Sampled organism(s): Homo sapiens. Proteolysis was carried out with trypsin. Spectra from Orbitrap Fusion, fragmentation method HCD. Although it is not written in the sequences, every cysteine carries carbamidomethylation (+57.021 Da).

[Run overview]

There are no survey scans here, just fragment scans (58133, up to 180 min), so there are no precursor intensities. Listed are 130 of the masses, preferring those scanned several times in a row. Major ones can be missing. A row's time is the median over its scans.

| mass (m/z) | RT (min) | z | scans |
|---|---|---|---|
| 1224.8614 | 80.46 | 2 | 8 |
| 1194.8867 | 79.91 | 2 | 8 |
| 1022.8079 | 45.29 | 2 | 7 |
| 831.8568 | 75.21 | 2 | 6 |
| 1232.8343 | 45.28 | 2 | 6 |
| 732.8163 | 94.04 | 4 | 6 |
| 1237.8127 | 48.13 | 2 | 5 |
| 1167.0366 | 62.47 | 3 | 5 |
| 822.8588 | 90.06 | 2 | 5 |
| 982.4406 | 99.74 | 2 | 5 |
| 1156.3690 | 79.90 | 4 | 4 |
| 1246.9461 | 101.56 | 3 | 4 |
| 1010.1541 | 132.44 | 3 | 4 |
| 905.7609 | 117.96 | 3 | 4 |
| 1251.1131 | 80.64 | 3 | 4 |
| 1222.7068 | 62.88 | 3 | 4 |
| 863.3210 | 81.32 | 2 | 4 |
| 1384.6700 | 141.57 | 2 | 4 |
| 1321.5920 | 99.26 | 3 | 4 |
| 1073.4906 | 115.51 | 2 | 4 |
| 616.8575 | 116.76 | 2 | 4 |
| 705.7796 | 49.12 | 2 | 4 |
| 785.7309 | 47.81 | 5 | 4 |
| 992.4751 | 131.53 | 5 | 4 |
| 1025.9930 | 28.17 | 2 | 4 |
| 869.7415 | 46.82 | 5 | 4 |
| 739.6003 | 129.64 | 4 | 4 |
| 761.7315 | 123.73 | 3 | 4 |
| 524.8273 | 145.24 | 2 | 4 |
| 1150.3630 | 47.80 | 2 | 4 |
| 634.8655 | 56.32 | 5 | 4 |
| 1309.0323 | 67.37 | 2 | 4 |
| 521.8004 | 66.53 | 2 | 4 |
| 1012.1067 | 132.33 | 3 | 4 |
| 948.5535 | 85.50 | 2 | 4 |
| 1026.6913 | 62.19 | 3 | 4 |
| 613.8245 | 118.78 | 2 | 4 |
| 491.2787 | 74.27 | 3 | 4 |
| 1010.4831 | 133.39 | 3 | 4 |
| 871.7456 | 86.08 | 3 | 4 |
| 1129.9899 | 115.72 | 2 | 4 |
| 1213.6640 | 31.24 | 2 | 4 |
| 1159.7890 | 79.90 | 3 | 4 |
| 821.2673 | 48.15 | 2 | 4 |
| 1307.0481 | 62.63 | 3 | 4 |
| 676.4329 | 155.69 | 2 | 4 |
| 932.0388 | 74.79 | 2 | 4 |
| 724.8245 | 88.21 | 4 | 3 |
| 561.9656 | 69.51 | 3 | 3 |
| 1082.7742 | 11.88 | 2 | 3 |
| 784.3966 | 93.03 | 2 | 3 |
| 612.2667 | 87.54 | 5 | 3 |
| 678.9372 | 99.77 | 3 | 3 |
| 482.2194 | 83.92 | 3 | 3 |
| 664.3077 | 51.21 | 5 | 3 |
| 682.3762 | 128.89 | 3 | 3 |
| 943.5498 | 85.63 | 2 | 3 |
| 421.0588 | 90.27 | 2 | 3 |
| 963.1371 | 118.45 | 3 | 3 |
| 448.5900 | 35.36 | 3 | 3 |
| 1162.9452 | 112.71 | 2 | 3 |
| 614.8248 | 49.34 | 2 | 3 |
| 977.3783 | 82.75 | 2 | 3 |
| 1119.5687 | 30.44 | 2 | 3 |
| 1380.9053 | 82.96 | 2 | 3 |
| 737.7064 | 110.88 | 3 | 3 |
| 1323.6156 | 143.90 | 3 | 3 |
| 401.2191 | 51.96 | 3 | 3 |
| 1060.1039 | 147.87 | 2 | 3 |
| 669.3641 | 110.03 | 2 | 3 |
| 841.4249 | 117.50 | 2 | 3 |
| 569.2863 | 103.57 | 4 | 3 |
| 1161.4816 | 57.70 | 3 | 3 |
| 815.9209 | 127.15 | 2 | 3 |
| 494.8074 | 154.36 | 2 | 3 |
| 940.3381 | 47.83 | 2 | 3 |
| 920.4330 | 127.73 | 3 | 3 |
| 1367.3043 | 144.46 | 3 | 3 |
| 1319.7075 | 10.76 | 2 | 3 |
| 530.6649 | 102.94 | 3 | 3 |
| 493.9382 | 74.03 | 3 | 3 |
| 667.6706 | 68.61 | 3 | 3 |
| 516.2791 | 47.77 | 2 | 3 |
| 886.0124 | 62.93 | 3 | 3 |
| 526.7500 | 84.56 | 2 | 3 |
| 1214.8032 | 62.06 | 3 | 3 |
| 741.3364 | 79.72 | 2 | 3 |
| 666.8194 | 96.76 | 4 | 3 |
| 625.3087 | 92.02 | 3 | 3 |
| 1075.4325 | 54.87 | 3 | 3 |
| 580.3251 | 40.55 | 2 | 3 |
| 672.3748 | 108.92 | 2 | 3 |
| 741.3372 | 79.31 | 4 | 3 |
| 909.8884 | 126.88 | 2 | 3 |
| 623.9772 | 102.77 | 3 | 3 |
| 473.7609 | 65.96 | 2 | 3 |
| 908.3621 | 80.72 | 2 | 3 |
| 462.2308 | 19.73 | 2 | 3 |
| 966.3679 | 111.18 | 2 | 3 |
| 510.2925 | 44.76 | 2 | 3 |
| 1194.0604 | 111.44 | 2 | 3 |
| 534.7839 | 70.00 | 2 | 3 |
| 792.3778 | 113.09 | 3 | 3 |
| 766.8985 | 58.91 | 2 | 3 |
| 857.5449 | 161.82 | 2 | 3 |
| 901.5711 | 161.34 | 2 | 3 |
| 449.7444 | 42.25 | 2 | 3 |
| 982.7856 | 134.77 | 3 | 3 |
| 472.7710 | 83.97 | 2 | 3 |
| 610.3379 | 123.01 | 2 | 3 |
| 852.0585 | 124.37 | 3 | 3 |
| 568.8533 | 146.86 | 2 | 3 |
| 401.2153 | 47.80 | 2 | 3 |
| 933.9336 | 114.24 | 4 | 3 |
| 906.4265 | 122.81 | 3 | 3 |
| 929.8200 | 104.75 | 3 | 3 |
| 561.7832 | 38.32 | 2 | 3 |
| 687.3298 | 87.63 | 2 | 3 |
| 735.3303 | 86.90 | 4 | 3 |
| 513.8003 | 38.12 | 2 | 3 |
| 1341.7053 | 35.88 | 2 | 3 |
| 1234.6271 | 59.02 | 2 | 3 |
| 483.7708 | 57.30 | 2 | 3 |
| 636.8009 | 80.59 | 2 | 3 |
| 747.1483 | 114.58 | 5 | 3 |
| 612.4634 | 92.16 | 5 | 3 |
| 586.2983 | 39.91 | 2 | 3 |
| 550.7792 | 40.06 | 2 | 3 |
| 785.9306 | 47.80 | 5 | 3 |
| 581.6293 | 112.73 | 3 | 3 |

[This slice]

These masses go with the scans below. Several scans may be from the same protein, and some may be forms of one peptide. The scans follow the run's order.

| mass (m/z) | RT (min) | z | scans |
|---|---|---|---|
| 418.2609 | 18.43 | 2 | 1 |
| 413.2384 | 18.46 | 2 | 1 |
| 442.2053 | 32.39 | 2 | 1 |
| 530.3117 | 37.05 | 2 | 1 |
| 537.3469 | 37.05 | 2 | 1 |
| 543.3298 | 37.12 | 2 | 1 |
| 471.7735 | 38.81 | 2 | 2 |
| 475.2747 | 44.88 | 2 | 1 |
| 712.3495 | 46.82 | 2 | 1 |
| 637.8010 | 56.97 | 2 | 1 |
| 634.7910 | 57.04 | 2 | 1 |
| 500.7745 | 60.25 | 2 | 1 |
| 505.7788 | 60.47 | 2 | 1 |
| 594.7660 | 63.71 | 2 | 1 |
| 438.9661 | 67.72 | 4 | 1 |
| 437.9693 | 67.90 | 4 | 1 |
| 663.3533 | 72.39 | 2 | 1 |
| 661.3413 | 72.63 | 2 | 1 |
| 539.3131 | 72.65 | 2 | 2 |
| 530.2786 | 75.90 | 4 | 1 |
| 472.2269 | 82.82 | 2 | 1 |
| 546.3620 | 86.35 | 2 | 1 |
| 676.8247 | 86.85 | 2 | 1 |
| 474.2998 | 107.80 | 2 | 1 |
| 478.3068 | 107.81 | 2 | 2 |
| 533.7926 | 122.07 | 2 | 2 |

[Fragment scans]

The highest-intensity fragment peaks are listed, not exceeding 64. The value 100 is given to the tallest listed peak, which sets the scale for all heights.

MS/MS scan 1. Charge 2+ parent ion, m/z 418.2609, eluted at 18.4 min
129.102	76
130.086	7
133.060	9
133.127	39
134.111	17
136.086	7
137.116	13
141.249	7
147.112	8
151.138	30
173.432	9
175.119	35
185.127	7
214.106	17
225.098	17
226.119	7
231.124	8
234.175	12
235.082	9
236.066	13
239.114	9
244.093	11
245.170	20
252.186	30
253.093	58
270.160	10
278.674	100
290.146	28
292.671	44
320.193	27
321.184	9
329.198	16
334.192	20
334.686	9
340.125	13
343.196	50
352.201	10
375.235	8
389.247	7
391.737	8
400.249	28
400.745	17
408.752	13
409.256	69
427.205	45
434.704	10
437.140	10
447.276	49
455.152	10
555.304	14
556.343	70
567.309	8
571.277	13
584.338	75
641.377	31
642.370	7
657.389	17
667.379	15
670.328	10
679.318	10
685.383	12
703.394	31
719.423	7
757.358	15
Labelled peaks: y1 +K[Label:2H(4)] (151.138) | y2 +T (252.186) | y3 +H (389.247) | b4 (447.276) | b5 +H (584.338) | b5²⁺ (292.671) | b6 +T (685.383) | b6²⁺ (343.196) | y1-H2O (133.127) | y1-NH3 (134.111) | y2-H2O (234.175) | y6-NH3 (719.423) | b2-NH3 (245.170) | b5-NH3 (567.309) | b6-H2O (667.379) | b6-H2O²⁺ (334.192) | b6-NH3²⁺ (334.686) | a5 (556.343) | a6 (657.389) | precursor-H2O²⁺ (409.256)
Call: VR[Label:13C(6)]GQHTK[Label:2H(4)] (fairly confident, 90%)

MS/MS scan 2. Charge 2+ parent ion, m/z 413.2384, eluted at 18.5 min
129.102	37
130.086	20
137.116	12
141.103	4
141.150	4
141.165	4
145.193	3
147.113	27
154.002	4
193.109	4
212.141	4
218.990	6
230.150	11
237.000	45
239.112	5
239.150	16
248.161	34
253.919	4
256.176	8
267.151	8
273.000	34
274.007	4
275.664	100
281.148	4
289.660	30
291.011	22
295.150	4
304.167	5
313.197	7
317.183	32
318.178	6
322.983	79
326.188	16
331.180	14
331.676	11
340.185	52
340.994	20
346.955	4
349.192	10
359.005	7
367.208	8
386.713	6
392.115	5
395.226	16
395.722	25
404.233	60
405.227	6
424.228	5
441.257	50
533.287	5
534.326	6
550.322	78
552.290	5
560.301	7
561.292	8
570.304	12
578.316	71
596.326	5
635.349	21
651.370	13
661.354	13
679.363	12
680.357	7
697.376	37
Labelled peaks: y1 +K (147.113) | y2 +T (248.161) | y5 +GQH (570.304) | b2 +VR (256.176) | b3 +G (313.197) | b4 +Q (441.257) | b5 +H (578.316) | b5²⁺ (289.660) | b6 +T (679.363) | b6²⁺ (340.185) | y1-H2O (129.102) | y1-NH3 (130.086) | y2-H2O (230.150) | y3-H2O (367.208) | y5-H2O (552.290) | b2-NH3 (239.150) | b4-NH3 (424.228) | b5-H2O (560.301) | b5-NH3 (561.292) | b5-NH3²⁺ (281.148) | b6-H2O (661.354) | b6-H2O²⁺ (331.180) | b6-NH3²⁺ (331.676) | a5 (550.322) | a6 (651.370) | precursor-H2O²⁺ (404.233) | int(HT) (239.112)
Call: VRGQHTK (confident, 98%)

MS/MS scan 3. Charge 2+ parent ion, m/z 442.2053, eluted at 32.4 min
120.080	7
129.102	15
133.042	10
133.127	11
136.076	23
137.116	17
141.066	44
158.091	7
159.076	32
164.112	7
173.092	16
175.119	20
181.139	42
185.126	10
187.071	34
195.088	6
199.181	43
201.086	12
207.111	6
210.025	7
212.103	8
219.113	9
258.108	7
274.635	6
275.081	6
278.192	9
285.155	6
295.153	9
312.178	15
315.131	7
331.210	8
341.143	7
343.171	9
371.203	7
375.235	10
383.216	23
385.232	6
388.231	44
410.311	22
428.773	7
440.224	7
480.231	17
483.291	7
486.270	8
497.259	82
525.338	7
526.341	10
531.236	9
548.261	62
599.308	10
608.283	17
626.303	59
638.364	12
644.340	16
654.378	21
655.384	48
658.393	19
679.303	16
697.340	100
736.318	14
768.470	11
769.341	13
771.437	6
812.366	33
Labelled peaks: y1 +R[Label:13C(6)] (181.139) | y2 +M (312.178) | y3 +A (383.216) | y4 +N (497.259) | y5 +E (626.303) | y6 +A (697.340) | y7 +D (812.366) | b2 +AD (187.071) | b3 +A (258.108) | y1-NH3 (164.112) | y2-NH3 (295.153) | y4-NH3 (480.231) | a2 (159.076) | int(AEN) (315.131)
Call: ADAENAMR[Label:13C(6)] (confident, 99%)

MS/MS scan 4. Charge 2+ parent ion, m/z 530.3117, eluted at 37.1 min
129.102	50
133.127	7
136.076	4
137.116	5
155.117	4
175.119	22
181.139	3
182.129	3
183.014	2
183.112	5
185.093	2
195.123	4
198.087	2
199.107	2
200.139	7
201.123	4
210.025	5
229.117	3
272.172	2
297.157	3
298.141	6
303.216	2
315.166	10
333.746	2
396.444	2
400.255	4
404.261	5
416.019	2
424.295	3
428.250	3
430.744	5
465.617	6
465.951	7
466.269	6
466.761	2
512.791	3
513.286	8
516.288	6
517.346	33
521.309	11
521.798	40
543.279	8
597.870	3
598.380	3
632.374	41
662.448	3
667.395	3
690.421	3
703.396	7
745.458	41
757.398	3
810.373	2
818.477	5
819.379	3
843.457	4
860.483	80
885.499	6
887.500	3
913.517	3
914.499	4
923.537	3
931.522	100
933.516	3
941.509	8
Labelled peaks: y1 +R (175.119) | y2 +K (303.216) | y3 +T (404.261) | y4 +L (517.346) | y5 +D (632.374) | y6 +I (745.458) | y7 +D (860.483) | y7²⁺ (430.744) | y8 +A (931.522) | y8²⁺ (466.269) | b2 +KA (200.139) | b3 +D (315.166) | b4 +I (428.250) | b5 +D (543.279) | b8 +LTK (885.499) | y7-NH3 (843.457) | y8-H2O (913.517) | y8-NH3 (914.499) | b2-H2O (182.129) | b2-NH3 (183.112) | b3-H2O (297.157) | b3-NH3 (298.141) | a4 (400.255) | precursor-H2O²⁺ (521.309) | precursor-NH3²⁺ (521.798) | int(DI-CO) (201.123) | int(DI) (229.117)
Call: KADIDLTKR (confident, 99%)

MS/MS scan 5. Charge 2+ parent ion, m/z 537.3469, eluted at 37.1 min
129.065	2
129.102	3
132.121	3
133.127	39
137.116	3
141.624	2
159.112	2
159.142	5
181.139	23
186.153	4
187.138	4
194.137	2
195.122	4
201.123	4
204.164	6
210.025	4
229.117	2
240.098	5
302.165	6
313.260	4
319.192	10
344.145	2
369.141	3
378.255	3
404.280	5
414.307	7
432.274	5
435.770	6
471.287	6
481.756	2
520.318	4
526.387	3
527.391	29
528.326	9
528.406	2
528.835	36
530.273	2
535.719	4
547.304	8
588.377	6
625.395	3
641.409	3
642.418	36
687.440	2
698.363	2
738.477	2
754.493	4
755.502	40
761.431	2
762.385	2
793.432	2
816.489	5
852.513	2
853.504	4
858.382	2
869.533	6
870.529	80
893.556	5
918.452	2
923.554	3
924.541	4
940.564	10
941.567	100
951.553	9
Labelled peaks: y1 +R[Label:13C(6)] (181.139) | y2 +K[Label:2H(4)] (313.260) | y3 +T (414.307) | y4 +L (527.391) | y5 +D (642.418) | y6 +I (755.502) | y6²⁺ (378.255) | y7 +D (870.529) | y7²⁺ (435.770) | y8 +A (941.567) | y8²⁺ (471.287) | b2 +K[Label:2H(4)]A (204.164) | b3 +D (319.192) | b4 +I (432.274) | b5 +D (547.304) | b7 +LT (761.431) | b8 +K[Label:2H(4)] (893.556) | y5-NH3 (625.395) | y6-NH3 (738.477) | y7-H2O (852.513) | y7-NH3 (853.504) | y8-H2O (923.554) | y8-NH3 (924.541) | b2-H2O (186.153) | b2-NH3 (187.138) | b3-NH3 (302.165) | b5-NH3 (530.273) | a4 (404.280) | precursor-NH3²⁺ (528.835) | int(DI-CO) (201.123) | int(DI) (229.117) | int(DID) (344.145)
Call: K[Label:2H(4)]ADIDLTK[Label:2H(4)]R[Label:13C(6)] (confident, 99%)

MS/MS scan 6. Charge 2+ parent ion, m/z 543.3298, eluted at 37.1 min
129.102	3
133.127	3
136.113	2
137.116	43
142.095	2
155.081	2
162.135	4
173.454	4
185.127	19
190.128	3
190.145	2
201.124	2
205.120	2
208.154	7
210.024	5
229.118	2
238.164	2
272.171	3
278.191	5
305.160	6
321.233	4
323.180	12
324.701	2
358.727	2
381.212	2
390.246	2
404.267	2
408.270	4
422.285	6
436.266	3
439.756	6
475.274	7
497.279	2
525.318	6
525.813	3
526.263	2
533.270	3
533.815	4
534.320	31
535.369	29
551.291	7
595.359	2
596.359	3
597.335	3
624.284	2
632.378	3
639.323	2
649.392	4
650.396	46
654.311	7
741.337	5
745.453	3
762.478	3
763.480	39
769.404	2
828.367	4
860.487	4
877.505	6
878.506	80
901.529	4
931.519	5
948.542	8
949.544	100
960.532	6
Labelled peaks: y1 +R[Label:13C(6)15N(4)] (185.127) | y2 +K[Label:13C(6)15N(2)] (321.233) | y3 +T (422.285) | y4 +L (535.369) | y5 +D (650.396) | y6 +I (763.480) | y7 +D (878.506) | y7²⁺ (439.756) | y8 +A (949.544) | y8²⁺ (475.274) | b2 +K[Label:13C(6)15N(2)]A (208.154) | b3 +D (323.180) | b4 +I (436.266) | b5 +D (551.291) | b8 +LTK[Label:13C(6)15N(2)] (901.529) | y5-H2O (632.378) | y7-H2O (860.487) | b2-H2O (190.145) | a4 (408.270) | precursor-H2O²⁺ (534.320) | int(DI-CO) (201.124) | int(DI) (229.118) | int(TK[Label:13C(6)15N(2)]) (238.164)
Call: K[Label:13C(6)15N(2)]ADIDLTK[Label:13C(6)15N(2)]R[Label:13C(6)15N(4)] (confident, 99%)

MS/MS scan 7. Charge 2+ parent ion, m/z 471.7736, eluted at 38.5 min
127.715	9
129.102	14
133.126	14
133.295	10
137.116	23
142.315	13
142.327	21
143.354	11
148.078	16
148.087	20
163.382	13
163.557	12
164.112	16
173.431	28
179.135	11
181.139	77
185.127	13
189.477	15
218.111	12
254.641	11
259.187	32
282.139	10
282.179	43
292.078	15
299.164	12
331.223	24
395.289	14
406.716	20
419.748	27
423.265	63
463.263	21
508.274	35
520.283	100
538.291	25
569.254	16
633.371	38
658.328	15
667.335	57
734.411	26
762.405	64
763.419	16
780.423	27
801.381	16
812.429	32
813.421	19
Labelled peaks: y1 +R[Label:13C(6)] (181.139) | y3 +LE (423.265) | y4 +D (538.291) | y5 +E (667.335) | b4 (520.283) | b5 +L (633.371) | b6 +E (762.405) | y1-NH3 (164.112) | y6-NH3 (812.429) | y6-NH3²⁺ (406.716) | b2-NH3 (259.187) | a6 (734.411) | precursor-NH3²⁺ (463.263)
Call: LR[Label:13C(6)]EDLER[Label:13C(6)] (confident, 99%)

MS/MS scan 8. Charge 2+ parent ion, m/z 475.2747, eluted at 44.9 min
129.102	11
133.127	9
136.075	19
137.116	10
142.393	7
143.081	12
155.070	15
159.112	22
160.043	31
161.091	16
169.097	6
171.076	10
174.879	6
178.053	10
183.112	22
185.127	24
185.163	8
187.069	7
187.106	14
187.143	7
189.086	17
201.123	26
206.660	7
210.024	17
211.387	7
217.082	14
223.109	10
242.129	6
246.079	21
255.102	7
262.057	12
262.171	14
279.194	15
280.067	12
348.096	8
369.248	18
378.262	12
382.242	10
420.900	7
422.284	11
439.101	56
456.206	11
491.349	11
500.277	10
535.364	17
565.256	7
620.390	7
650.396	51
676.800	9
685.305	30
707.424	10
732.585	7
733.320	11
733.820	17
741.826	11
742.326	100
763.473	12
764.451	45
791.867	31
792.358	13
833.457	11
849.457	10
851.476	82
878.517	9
Against scan 6, the neutral mass is about 136.11 Da lighter. Shared peaks include that scan's y1, y3, y4, y5, y6 and y7. Moved by the same mass: that scan's b3 to 187.069 (b2 here).
Labelled peaks: y1 +R[Label:13C(6)15N(4)] (185.127) | y3 +TK[Label:13C(6)15N(2)] (422.284) | y4 +L (535.364) | y5 +D (650.396) | y6 +I (763.473) | y6²⁺ (382.242) | y7 +D (878.517) | b2 +AD (187.069)
Call: ADIDLTK[Label:13C(6)15N(2)]R[Label:13C(6)15N(4)] (fairly confident, 85%)

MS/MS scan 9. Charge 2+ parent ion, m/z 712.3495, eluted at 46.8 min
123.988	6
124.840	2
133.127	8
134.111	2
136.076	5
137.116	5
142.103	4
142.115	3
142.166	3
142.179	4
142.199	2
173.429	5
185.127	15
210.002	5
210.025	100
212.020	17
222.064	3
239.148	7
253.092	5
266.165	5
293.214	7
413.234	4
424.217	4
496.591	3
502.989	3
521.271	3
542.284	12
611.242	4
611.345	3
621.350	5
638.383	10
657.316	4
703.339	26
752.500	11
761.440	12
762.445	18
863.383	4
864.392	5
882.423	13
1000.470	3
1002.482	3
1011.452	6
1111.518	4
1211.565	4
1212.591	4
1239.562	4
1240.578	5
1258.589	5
Labelled peaks: y1 +R[Label:13C(6)15N(4)] (185.127) | y3 +VE (413.234) | y4 +E (542.284) | y5 +D (657.316) | y8 +LTE (1000.470) | b4 (424.217) | b8 (882.423) | b9 +E (1011.452) | b11 +VE (1239.562) | y9-H2O (1111.518) | y11-NH3 (1240.578) | b8-H2O (864.392) | precursor-H2O²⁺ (703.339)
Call: R[Label:13C(6)15N(4)]AGELTEDEVER[Label:13C(6)15N(4)] (tentative, 60%)

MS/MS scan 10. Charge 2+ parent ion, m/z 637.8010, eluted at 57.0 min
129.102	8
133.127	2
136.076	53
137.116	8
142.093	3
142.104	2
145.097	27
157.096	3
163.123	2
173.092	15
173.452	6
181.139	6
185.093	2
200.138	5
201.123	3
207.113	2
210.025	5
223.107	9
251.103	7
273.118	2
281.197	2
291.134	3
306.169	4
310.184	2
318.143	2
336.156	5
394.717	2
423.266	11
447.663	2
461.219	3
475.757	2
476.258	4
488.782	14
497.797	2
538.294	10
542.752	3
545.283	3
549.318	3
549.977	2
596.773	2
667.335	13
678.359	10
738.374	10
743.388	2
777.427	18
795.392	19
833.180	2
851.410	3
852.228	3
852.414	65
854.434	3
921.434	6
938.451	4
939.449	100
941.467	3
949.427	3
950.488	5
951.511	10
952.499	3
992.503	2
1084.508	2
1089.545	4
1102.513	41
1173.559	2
Labelled peaks: y1 +R[Label:13C(6)] (181.139) | y2 +E (310.184) | y3 +L (423.266) | y4 +D (538.294) | y5 +E (667.335) | y6 +A (738.374) | y7 +G (795.392) | y8 +G (852.414) | y9 +S (939.449) | y10 +Y (1102.513) | y11 +A (1173.559) | b2 +TA (173.092) | b3 +Y (336.156) | y9-H2O (921.434) | y9-H2O²⁺ (461.219) | y10-H2O (1084.508) | y10-H2O²⁺ (542.752) | b3-H2O (318.143) | a2 (145.097) | int(YS-CO) (223.107) | int(YS) (251.103) | int(SGGA) (273.118) | immonium Y (136.076)
Call: TAYSGGAEDLER[Label:13C(6)] (confident, 99%)

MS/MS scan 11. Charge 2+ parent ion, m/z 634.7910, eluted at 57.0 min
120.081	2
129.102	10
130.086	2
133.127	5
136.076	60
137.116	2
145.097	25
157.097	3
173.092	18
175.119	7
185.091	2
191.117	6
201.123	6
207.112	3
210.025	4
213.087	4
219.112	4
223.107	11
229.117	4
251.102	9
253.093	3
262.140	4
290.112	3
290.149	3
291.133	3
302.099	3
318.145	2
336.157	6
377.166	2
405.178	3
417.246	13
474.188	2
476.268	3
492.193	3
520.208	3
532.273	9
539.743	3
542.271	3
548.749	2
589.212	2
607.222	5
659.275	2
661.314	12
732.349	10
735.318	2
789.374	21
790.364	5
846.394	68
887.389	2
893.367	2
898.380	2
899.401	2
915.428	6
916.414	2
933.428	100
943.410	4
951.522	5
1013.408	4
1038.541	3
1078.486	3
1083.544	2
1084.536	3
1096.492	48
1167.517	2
Compared with scan 10, this peptide measures about 6.02 Da lighter. Recurring here: scan 10's b2 and b3. Moved by the same mass: scan 10's y1 to 175.119, y3 to 417.246, y4 to 532.273, y5 to 661.314, y6 to 732.349.
Labelled peaks: y1 +R (175.119) | y3 +LE (417.246) | y4 +D (532.273) | y5 +E (661.314) | y6 +A (732.349) | y7 +G (789.374) | y8 +G (846.394) | y9 +S (933.428) | y10 +Y (1096.492) | y10²⁺ (548.749) | b2 +TA (173.092) | b3 +Y (336.157) | y10-H2O (1078.486) | y10-H2O²⁺ (539.743) | b3-H2O (318.145) | b4-H2O (405.178) | a2 (145.097) | int(DL-CO) (201.123) | int(YS-CO) (223.107) | int(DL) (229.117) | int(YS) (251.102) | immonium Y (136.076)
Call: TAYSGGAEDLER (confident, 99%)

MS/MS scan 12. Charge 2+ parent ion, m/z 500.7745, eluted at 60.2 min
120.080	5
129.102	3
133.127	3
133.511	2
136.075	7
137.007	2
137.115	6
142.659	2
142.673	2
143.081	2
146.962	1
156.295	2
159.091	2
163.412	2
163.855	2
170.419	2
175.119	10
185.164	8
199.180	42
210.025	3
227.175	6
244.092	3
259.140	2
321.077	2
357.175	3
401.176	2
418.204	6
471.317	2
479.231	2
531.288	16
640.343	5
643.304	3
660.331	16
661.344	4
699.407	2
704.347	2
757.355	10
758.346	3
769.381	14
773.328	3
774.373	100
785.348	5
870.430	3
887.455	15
Labelled peaks: y1 +R (175.119) | y3 +NE (418.204) | y4 +L (531.288) | y5 +E (660.331) | y6 +N (774.373) | y7 +I (887.455) | b2 +LI (227.175) | y3-NH3 (401.176) | y5-NH3 (643.304) | y7-NH3 (870.430) | a2 (199.180) | int(NE) (244.092) | int(INE) (357.175)
Call: LINELNER (confident, 99%)

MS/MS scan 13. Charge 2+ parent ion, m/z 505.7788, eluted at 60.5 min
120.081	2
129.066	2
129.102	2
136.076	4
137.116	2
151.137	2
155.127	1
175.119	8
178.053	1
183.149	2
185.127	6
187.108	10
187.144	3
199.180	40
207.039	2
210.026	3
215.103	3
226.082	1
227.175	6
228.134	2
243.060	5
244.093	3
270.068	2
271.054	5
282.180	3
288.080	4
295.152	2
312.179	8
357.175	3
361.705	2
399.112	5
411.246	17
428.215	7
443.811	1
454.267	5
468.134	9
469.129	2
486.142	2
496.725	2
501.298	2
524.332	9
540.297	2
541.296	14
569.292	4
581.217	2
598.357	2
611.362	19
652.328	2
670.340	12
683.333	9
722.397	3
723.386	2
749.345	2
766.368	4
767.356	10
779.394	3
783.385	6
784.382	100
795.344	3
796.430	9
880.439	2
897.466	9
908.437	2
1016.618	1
Against scan 12, the neutral mass is about 10.01 Da heavier. Shared peaks include scan 12's b2. Shifted by that mass: scan 12's y1 to 185.127, y3 to 428.215, y4 to 541.296, y5 to 670.340, y6 to 784.382.
Labelled peaks: y1 +R[Label:13C(6)15N(4)] (185.127) | y3 +NE (428.215) | y4 +L (541.296) | y5 +E (670.340) | y6 +N (784.382) | y7 +I (897.466) | b2 +LI (227.175) | y5-H2O (652.328) | y6-H2O (766.368) | y6-NH3 (767.356) | y7-NH3 (880.439) | a2 (199.180) | int(NE-H2O) (226.082) | int(IN) (228.134) | int(NE) (244.093) | int(INE) (357.175)
Call: LINELNER[Label:13C(6)15N(4)] (confident, 99%)

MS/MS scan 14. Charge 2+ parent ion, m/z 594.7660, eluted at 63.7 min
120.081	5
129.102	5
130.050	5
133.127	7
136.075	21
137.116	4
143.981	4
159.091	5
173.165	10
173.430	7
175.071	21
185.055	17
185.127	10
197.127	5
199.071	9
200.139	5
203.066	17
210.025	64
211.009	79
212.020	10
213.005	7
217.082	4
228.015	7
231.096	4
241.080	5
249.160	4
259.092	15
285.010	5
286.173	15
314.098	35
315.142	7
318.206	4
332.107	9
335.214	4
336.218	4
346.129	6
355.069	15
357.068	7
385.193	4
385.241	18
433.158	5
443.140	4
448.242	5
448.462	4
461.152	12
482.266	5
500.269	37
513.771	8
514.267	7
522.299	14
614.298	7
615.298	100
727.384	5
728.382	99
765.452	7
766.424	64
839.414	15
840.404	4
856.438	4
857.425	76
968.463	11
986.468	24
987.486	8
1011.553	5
Labelled peaks: y1 +R[Label:13C(6)15N(4)] (185.127) | y2 +T (286.173) | y3 +V (385.241) | y4 +D (500.269) | y5 +D (615.298) | y6 +I (728.382) | y7 +E (857.425) | y8 +E (986.468) | b2 +DS (203.066) | b3 +E (332.107) | b4 +E (461.152) | y4-H2O (482.266) | y7-H2O (839.414) | y7-NH3 (840.404) | y8-H2O (968.463) | b2-H2O (185.055) | b3-H2O (314.098) | b4-H2O (443.140) | a2 (175.071) | a4 (433.158) | int(SE-H2O) (199.071) | int(SE) (217.082) | int(EE-CO) (231.096) | int(EE-H2O) (241.080) | int(EE) (259.092)
Call: DSEEIDDVTR[Label:13C(6)15N(4)] (confident, 99%)

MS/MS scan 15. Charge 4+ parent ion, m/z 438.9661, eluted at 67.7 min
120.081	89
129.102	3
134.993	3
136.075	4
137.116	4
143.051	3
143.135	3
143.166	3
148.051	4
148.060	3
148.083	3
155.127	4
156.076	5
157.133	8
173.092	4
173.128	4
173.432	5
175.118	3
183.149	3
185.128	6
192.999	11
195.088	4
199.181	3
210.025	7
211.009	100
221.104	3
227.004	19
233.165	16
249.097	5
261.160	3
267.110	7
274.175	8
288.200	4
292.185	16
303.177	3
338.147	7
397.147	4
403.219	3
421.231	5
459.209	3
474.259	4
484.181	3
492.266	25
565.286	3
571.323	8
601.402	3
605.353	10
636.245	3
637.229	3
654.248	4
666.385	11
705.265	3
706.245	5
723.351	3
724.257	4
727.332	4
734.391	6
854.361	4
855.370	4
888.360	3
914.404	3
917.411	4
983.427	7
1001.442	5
Labelled peaks: y1 +K[Label:13C(6)15N(2)] (155.127) | y2 +H (292.185) | y3 +E (421.231) | y4 +A (492.266) | y5 +L (605.353) | y5²⁺ (303.177) | b2 +FL (261.160) | b8 (914.404) | b9 +S (1001.442) | y1-H2O (137.116) | y2-H2O (274.175) | y3-H2O (403.219) | y4-H2O (474.259) | b9-H2O (983.427) | a2 (233.165) | int(AEH) (338.147) | int(HGSD) (397.147) | immonium F (120.081)
Call: FLQEHGSDSFLAEHK[Label:13C(6)15N(2)] (confident, 99%)

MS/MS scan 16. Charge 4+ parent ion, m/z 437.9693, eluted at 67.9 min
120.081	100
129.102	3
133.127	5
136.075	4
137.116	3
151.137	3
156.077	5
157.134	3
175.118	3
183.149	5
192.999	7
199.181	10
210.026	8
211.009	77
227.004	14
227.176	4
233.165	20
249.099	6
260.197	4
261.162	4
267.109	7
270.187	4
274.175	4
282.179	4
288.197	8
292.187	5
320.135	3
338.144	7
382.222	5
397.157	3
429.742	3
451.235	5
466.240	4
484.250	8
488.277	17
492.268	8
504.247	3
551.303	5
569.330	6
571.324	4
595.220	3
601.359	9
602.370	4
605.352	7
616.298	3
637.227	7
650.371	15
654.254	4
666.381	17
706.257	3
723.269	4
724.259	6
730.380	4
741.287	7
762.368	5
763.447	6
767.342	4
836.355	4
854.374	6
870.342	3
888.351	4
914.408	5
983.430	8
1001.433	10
Against scan 15, the neutral mass is about 3.99 Da lighter. Shared peaks include that scan's b2, b8 and b9. Moved by the same mass: scan 15's y1 to 151.137, y2 to 288.197, y4 to 488.277, y5 to 601.359.
Labelled peaks: y1 +K[Label:2H(4)] (151.137) | y2 +H (288.197) | y4 +AE (488.277) | y5 +L (601.359) | y11²⁺ (616.298) | b2 +FL (261.162) | b8 (914.408) | b9 +S (1001.433) | y1-H2O (133.127) | y2-H2O (270.187) | b9-H2O (983.430) | a2 (233.165) | int(AEH-H2O) (320.135) | int(AEH) (338.144) | immonium F (120.081)
Call: FLQEHGSDSFLAEHK[Label:2H(4)] (confident, 99%)

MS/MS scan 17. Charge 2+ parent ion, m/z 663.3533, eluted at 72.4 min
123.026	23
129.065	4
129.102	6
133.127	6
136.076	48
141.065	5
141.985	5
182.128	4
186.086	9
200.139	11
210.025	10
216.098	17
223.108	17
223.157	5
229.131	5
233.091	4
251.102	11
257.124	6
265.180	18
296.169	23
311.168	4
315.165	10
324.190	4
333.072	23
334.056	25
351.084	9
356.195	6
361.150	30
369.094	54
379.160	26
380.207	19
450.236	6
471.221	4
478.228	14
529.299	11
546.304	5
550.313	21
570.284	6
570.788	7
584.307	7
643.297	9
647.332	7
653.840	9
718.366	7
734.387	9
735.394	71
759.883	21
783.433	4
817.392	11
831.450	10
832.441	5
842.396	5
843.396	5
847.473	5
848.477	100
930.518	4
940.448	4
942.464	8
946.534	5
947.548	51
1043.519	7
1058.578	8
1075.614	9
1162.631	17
Labelled peaks: y2 +NK[Label:2H(4)] (265.180) | y3 +D (380.207) | y5 +GL (550.313) | y7 +AN (735.394) | y8 +L (848.477) | y9 +V (947.548) | y10 +Q (1075.614) | y11 +S (1162.631) | b2 +YS (251.102) | b3 +Q (379.160) | b4 +V (478.228) | y1-H2O (133.127) | y6-NH3 (647.332) | y7-NH3 (718.366) | y8-NH3 (831.450) | y9-NH3 (930.518) | y10-NH3 (1058.578) | y10-H2O²⁺ (529.299) | b2-H2O (233.091) | b3-H2O (361.150) | b10-H2O (1043.519) | a2 (223.108) | a4 (450.236) | int(AN) (186.086) | int(SQ) (216.098) | int(SQV) (315.165) | int(LANG) (356.195) | immonium Y (136.076)
Call: YSQVLANGLDNK[Label:2H(4)] (confident, 99%)

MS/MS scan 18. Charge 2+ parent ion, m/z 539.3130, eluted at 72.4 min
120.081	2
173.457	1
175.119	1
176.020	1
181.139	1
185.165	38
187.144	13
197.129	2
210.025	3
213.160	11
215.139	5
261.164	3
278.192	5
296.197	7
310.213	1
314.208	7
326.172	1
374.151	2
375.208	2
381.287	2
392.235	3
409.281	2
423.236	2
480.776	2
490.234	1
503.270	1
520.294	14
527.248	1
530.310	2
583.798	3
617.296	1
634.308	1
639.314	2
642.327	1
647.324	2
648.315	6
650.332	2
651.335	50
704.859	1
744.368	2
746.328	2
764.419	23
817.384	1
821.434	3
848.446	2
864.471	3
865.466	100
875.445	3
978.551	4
Labelled peaks: y1 +R[Label:13C(6)] (181.139) | y2 +P (278.192) | y3 +N (392.235) | y4 +Q (520.294) | y5 +M (651.335) | y5²⁺ (326.172) | y6 +I (764.419) | y7 +T (865.466) | y8 +I (978.551) | b2 +VI (213.160) | b3 +T (314.208) | y2-NH3 (261.164) | y3-NH3 (375.208) | y4-NH3 (503.270) | y5-NH3 (634.308) | y7-NH3 (848.446) | y8-H2O²⁺ (480.776) | b3-H2O (296.197) | b4-H2O (409.281) | a2 (185.165) | precursor-H2O²⁺ (530.310) | int(IT-CO) (187.144) | int(IT-H2O) (197.129) | int(IT) (215.139) | int(MQN) (374.151)
Call: VITIMQNPR[Label:13C(6)] (confident, 99%)

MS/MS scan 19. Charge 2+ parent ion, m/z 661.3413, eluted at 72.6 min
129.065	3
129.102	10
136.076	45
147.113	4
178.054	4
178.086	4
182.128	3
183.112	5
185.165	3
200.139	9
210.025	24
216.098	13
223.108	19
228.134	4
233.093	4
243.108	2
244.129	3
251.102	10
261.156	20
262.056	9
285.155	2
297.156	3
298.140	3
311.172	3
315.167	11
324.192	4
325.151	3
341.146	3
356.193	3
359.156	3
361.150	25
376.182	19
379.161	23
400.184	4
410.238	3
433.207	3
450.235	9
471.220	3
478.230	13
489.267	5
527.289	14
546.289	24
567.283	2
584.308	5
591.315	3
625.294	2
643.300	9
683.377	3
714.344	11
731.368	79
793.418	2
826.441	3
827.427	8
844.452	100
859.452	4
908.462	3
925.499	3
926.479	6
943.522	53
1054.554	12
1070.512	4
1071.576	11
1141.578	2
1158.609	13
Compared with scan 17, the neutral mass is about 4.02 Da lighter. Shared peaks include scan 17's b2, b3 and b4. Shifted by that mass: that scan's y2 to 261.156, y3 to 376.182, y5 to 546.289, y7 to 731.368, y8 to 844.452.
Labelled peaks: y1 +K (147.113) | y2 +N (261.156) | y3 +D (376.182) | y4 +L (489.267) | y5 +G (546.289) | y7 +AN (731.368) | y8 +L (844.452) | y9 +V (943.522) | y10 +Q (1071.576) | y11 +S (1158.609) | b2 +YS (251.102) | b3 +Q (379.161) | b4 +V (478.230) | b5 +L (591.315) | y1-H2O (129.102) | y2-NH3 (244.129) | y3-NH3 (359.156) | y6-NH3 (643.300) | y7-NH3 (714.344) | y8-H2O (826.441) | y8-NH3 (827.427) | y10-NH3 (1054.554) | y10-H2O²⁺ (527.289) | y11-NH3 (1141.578) | b2-H2O (233.093) | b3-H2O (361.150) | a2 (223.108) | a4 (450.235) | int(QV-CO) (200.139) | int(SQ) (216.098) | int(QV) (228.134) | int(ANG) (243.108) | int(NGL) (285.155) | int(SQV-H2O) (297.156) | int(SQV) (315.167) | int(LANG) (356.193) | int(NGLD) (400.184) | immonium Y (136.076)
Call: YSQVLANGLDNK (confident, 99%)

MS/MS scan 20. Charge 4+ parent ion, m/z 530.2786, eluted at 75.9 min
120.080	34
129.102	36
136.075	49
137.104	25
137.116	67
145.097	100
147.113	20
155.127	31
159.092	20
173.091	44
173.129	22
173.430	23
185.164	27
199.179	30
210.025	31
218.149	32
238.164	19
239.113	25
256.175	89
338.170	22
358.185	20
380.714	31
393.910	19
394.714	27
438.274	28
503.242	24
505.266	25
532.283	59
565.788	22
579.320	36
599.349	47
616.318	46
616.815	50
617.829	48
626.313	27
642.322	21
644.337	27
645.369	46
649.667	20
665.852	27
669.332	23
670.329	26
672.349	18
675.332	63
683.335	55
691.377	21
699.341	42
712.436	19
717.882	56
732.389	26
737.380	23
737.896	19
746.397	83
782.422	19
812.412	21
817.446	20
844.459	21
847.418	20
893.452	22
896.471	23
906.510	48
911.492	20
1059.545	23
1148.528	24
Labelled peaks: y1 +K[Label:13C(6)15N(2)] (155.127) | y2 +T (256.175) | y4 +FE (532.283) | y5 +L (645.369) | y6 +H (782.422) | y7 +N (896.471) | y8 +Y (1059.545) | y9²⁺ +A (565.788) | y10²⁺ +T (616.318) | y11²⁺ +V (665.852) | b2 +TA (173.091) | b6 (675.332) | b6²⁺ (338.170) | b7²⁺ +L (394.714) | b13²⁺ (737.380) | y1-H2O (137.116) | y2-H2O (238.164) | a2 (145.097) | immonium F (120.080) | immonium Y (136.075) | y10²⁺ iso1 (616.815)
Call: TANK[Label:13C(6)15N(2)]DHLVTAYNHLFETK[Label:13C(6)15N(2)] (confident, 99%)

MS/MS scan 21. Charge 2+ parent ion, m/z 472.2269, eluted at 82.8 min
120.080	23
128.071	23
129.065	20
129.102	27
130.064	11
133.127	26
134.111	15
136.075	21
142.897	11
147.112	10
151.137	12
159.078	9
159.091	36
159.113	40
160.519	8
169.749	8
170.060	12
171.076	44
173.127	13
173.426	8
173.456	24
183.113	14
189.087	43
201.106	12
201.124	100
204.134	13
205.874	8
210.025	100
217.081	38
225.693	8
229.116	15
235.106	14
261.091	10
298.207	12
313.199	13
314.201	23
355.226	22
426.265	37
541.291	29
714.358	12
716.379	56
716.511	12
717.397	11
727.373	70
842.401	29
Labelled peaks: y1 +K[Label:2H(4)] (151.137) | y2 +F (298.207) | y3 +G (355.226) | y4 +A (426.265) | y5 +D (541.291) | y6 +W (727.373) | y7 +D (842.401) | b2 +TD (217.081) | y1-H2O (133.127) | y1-NH3 (134.111) | a2 (189.087) | immonium F (120.080) | immonium W (159.091)
Call: TDWDAGFK[Label:2H(4)] (confident, 99%)

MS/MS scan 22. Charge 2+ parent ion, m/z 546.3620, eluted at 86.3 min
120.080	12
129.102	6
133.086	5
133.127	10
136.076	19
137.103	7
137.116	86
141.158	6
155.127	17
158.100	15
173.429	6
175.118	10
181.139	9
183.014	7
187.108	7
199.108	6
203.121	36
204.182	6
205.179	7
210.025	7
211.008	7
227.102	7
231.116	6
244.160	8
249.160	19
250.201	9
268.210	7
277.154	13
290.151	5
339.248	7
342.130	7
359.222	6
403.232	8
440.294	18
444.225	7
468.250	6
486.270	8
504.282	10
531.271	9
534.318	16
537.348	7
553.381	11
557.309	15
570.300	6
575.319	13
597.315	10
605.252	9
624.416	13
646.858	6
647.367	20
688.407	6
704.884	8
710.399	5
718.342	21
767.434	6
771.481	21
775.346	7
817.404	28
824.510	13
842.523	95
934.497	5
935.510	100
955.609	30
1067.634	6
Labelled peaks: y1 +K[Label:13C(6)15N(2)] (155.127) | y2 +I (268.210) | y3 +A (339.248) | y4 +T (440.294) | y5 +I (553.381) | y6 +A (624.416) | y7 +F (771.481) | y8 +A (842.523) | y9 +I (955.609) | b2 +K[Label:13C(6)15N(2)]I (250.201) | b8 (824.510) | y1-H2O (137.116) | precursor-H2O²⁺ (537.348) | int(AFA) (290.151) | int(IAFA) (403.232) | immonium F (120.080)
Call: K[Label:13C(6)15N(2)]IAFAITAIK[Label:13C(6)15N(2)] (confident, 99%)

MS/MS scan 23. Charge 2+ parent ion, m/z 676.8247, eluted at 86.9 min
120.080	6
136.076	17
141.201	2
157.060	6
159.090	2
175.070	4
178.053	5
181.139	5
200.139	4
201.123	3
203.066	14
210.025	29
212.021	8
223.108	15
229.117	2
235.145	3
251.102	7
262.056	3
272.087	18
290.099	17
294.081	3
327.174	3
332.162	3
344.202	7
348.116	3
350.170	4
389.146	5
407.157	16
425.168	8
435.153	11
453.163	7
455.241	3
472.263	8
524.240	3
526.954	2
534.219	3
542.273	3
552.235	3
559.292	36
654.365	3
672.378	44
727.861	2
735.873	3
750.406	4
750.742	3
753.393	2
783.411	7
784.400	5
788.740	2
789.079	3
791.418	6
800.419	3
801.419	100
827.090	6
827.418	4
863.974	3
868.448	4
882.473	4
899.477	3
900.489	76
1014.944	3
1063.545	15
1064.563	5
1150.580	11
Labelled peaks: y1 +R[Label:13C(6)] (181.139) | y2 +Y (344.202) | y3 +Q (472.263) | y4 +S (559.292) | y5 +L (672.378) | y6 +E (801.419) | y7 +V (900.489) | y8 +Y (1063.545) | y9 +S (1150.580) | b2 +SD (203.066) | b3 +S (290.099) | b4 +Y (453.163) | b5 +V (552.235) | y2-NH3 (327.174) | y4-NH3 (542.273) | y5-H2O (654.365) | y6-H2O (783.411) | y6-NH3 (784.400) | y7-H2O (882.473) | b3-H2O (272.087) | b4-H2O (435.153) | b5-H2O (534.219) | a2 (175.070) | a4 (425.168) | int(LS) (201.123) | int(SY-CO) (223.108) | int(VE) (229.117) | int(SY) (251.102) | int(SYV-H2O) (332.162) | int(SYV) (350.170) | immonium Y (136.076)
Call: SDSYVELSQYR[Label:13C(6)] (confident, 99%)

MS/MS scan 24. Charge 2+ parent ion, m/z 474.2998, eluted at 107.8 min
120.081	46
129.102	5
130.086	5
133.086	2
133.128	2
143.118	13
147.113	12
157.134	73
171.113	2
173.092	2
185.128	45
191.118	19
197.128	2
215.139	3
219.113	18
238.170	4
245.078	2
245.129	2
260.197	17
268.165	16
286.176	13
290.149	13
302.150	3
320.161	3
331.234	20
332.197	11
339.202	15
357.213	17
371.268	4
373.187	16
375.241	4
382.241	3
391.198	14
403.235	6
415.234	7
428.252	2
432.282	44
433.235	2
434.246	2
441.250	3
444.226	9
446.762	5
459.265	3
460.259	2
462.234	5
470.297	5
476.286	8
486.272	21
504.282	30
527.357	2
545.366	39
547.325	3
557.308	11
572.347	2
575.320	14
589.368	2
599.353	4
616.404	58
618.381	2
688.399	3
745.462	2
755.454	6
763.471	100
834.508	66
Labelled peaks: y1 +K (147.113) | y2 +I (260.197) | y3 +A (331.234) | y4 +T (432.282) | y5 +I (545.366) | y6 +A (616.404) | y7 +F (763.471) | y7²⁺ (382.241) | y8 +A (834.508) | b2 +IA (185.128) | b3 +F (332.197) | b4 +A (403.235) | b7 +ITA (688.399) | y1-H2O (129.102) | y1-NH3 (130.086) | y5-H2O (527.357) | y7-H2O (745.462) | b6-H2O (599.353) | a2 (157.134) | a4 (375.241) | int(TA) (173.092) | int(AF-CO) (191.118) | int(IT-H2O) (197.128) | int(IT) (215.139) | int(AF) (219.113) | int(AIT-H2O) (268.165) | int(AIT) (286.176) | int(AFA) (290.149) | int(AITA) (357.213) | immonium F (120.081)
Call: IAFAITAIK (confident, 99%)

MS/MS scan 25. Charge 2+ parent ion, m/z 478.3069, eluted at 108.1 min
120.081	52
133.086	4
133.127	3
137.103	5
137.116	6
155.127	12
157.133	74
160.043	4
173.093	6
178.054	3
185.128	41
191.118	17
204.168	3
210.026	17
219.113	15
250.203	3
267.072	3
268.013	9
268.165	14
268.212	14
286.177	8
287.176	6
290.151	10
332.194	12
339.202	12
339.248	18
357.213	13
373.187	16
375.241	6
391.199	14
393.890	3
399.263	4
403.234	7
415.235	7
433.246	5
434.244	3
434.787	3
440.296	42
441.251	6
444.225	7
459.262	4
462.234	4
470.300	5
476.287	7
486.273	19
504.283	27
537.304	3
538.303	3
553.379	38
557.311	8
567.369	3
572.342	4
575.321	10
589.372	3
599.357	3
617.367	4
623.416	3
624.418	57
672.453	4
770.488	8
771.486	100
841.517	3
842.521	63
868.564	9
Against scan 24, the neutral mass is about 8.01 Da heavier. Shared peaks include scan 24's b2, b3 and b4. Moved by the same mass: scan 24's y1 to 155.127, y2 to 268.212, y3 to 339.248, y4 to 440.296, y5 to 553.379.
Labelled peaks: y1 +K[Label:13C(6)15N(2)] (155.127) | y2 +I (268.212) | y3 +A (339.248) | y4 +T (440.296) | y5 +I (553.379) | y6 +A (624.418) | y7 +F (771.486) | y8 +A (842.521) | b2 +IA (185.128) | b3 +F (332.194) | b4 +A (403.234) | b6 +IT (617.367) | y1-H2O (137.116) | y2-H2O (250.203) | b6-H2O (599.357) | a2 (157.133) | a4 (375.241) | a6 (589.372) | int(TA) (173.093) | int(AF-CO) (191.118) | int(AF) (219.113) | int(AIT-H2O) (268.165) | int(AIT) (286.177) | int(AFA) (290.151) | int(AITA) (357.213) | int(ITAI) (399.263) | int(FAIT) (433.246) | immonium F (120.081)
Call: IAFAITAIK[Label:13C(6)15N(2)] (confident, 99%)

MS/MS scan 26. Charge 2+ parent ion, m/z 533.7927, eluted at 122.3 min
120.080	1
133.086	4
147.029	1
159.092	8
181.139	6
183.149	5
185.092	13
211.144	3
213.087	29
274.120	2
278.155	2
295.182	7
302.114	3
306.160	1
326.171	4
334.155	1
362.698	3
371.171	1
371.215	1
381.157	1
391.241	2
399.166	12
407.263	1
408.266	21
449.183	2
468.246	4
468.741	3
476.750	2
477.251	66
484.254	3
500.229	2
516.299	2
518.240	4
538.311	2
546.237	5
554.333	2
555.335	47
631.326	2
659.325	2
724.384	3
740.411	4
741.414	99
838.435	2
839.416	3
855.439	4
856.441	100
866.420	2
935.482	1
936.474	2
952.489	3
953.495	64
Labelled peaks: y1 +R[Label:13C(6)] (181.139) | y2 +N (295.182) | y3 +L (408.266) | y4 +F (555.335) | y5 +W (741.414) | y5²⁺ (371.215) | y6 +D (856.441) | y7 +P (953.495) | y7²⁺ (477.251) | b2 +IP (211.144) | b3 +D (326.171) | b5 +WF (659.325) | y2-NH3 (278.155) | y3-NH3 (391.241) | y4-NH3 (538.311) | y5-NH3 (724.384) | y5-NH3²⁺ (362.698) | y6-H2O (838.435) | y6-NH3 (839.416) | y7-H2O (935.482) | y7-NH3 (936.474) | y7-H2O²⁺ (468.246) | y7-NH3²⁺ (468.741) | a2 (183.149) | a5 (631.326) | int(PD-CO) (185.092) | int(PD) (213.087) | int(DW-CO) (274.120) | int(DW) (302.114) | int(WF-CO) (306.160) | int(WF) (334.155) | int(PDW) (399.166) | int(DWF) (449.183) | int(PDWF) (546.237) | immonium F (120.080) | immonium W (159.092)
Call: IPDWFLNR[Label:13C(6)] (confident, 99%)

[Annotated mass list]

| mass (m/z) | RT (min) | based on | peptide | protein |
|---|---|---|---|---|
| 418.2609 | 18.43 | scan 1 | VR[Label:13C(6)]GQHTK[Label:2H(4)] | RPS18 |
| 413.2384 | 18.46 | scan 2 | VRGQHTK | RPS18 |
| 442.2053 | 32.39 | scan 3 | ADAENAMR[Label:13C(6)] | NCBP2 (or a close relative) |
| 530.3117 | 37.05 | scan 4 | KADIDLTKR | RPS18 |
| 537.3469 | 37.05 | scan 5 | K[Label:2H(4)]ADIDLTK[Label:2H(4)]R[Label:13C(6)] | RPS18 |
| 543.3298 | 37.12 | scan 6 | K[Label:13C(6)15N(2)]ADIDLTK[Label:13C(6)15N(2)]R[Label:13C(6)15N(4)] | RPS18 |
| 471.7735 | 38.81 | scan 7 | LR[Label:13C(6)]EDLER[Label:13C(6)] | RPS18 (or a close relative) |
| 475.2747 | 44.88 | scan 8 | ADIDLTK[Label:13C(6)15N(2)]R[Label:13C(6)15N(4)] | RPS18 (or a close relative) |
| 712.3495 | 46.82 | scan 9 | R[Label:13C(6)15N(4)]AGELTEDEVER[Label:13C(6)15N(4)] (uncertain) | RPS18, if the peptide is right |
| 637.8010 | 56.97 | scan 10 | TAYSGGAEDLER[Label:13C(6)] | RBMX2 |
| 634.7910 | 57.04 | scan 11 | TAYSGGAEDLER | RBMX2 |
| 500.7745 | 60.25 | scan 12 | LINELNER | RBMX2 |
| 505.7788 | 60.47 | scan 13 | LINELNER[Label:13C(6)15N(4)] | RBMX2 |
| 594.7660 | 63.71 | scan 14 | DSEEIDDVTR[Label:13C(6)15N(4)] | RBMX2 |
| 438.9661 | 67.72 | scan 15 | FLQEHGSDSFLAEHK[Label:13C(6)15N(2)] | FKBP3 |
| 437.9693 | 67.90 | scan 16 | FLQEHGSDSFLAEHK[Label:2H(4)] | FKBP3 |
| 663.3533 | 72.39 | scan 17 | YSQVLANGLDNK[Label:2H(4)] | RPS18 |
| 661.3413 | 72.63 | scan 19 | YSQVLANGLDNK | RPS18 |
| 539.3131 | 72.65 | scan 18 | VITIMQNPR[Label:13C(6)] | RPS18 |
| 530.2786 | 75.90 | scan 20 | TANK[Label:13C(6)15N(2)]DHLVTAYNHLFETK[Label:13C(6)15N(2)] | FKBP3 |
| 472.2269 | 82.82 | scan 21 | TDWDAGFK[Label:2H(4)] | NCBP2 |
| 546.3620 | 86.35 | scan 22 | K[Label:13C(6)15N(2)]IAFAITAIK[Label:13C(6)15N(2)] | RPS18 |
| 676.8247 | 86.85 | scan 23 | SDSYVELSQYR[Label:13C(6)] | NCBP2 |
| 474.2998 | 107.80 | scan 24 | IAFAITAIK | RPS18 |
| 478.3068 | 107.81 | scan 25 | IAFAITAIK[Label:13C(6)15N(2)] | RPS18 |
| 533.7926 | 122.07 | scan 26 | IPDWFLNR[Label:13C(6)] | RPS18 |

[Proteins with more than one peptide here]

- Scans 1, 2, 4, 5, 6, 7, 8, 17, 18, 19, 22, 24, 25 and 26: 9 peptides of Small ribosomal subunit protein uS13 (RPS18, P62269). These scans cover residues 25-34, 47-55, 67-75, 79-86, 95-113 and 131-137 of its 152 residues. 2 of the peptides could also come from a close relative. Scan 9 may belong here too.
- Scans 3, 21 and 23: 3 peptides of Nuclear cap-binding protein subunit 2 (NCBP2, P52298). These scans cover residues 11-21, 92-99 and 113-120 of its 156 residues. 1 of the peptides could also come from a close relative.
- Scans 10, 11, 12, 13 and 14: 3 peptides of RNA-binding motif protein, X-linked 2 (RBMX2, Q9Y388). These scans cover residues 9-16, 120-129 and 229-240 of its 322 residues.
- Scans 15, 16 and 20: 2 peptides of Peptidyl-prolyl cis-trans isomerase FKBP3 (FKBP3, Q00688). These scans cover residues 28-42 and 53-70 of its 224 residues.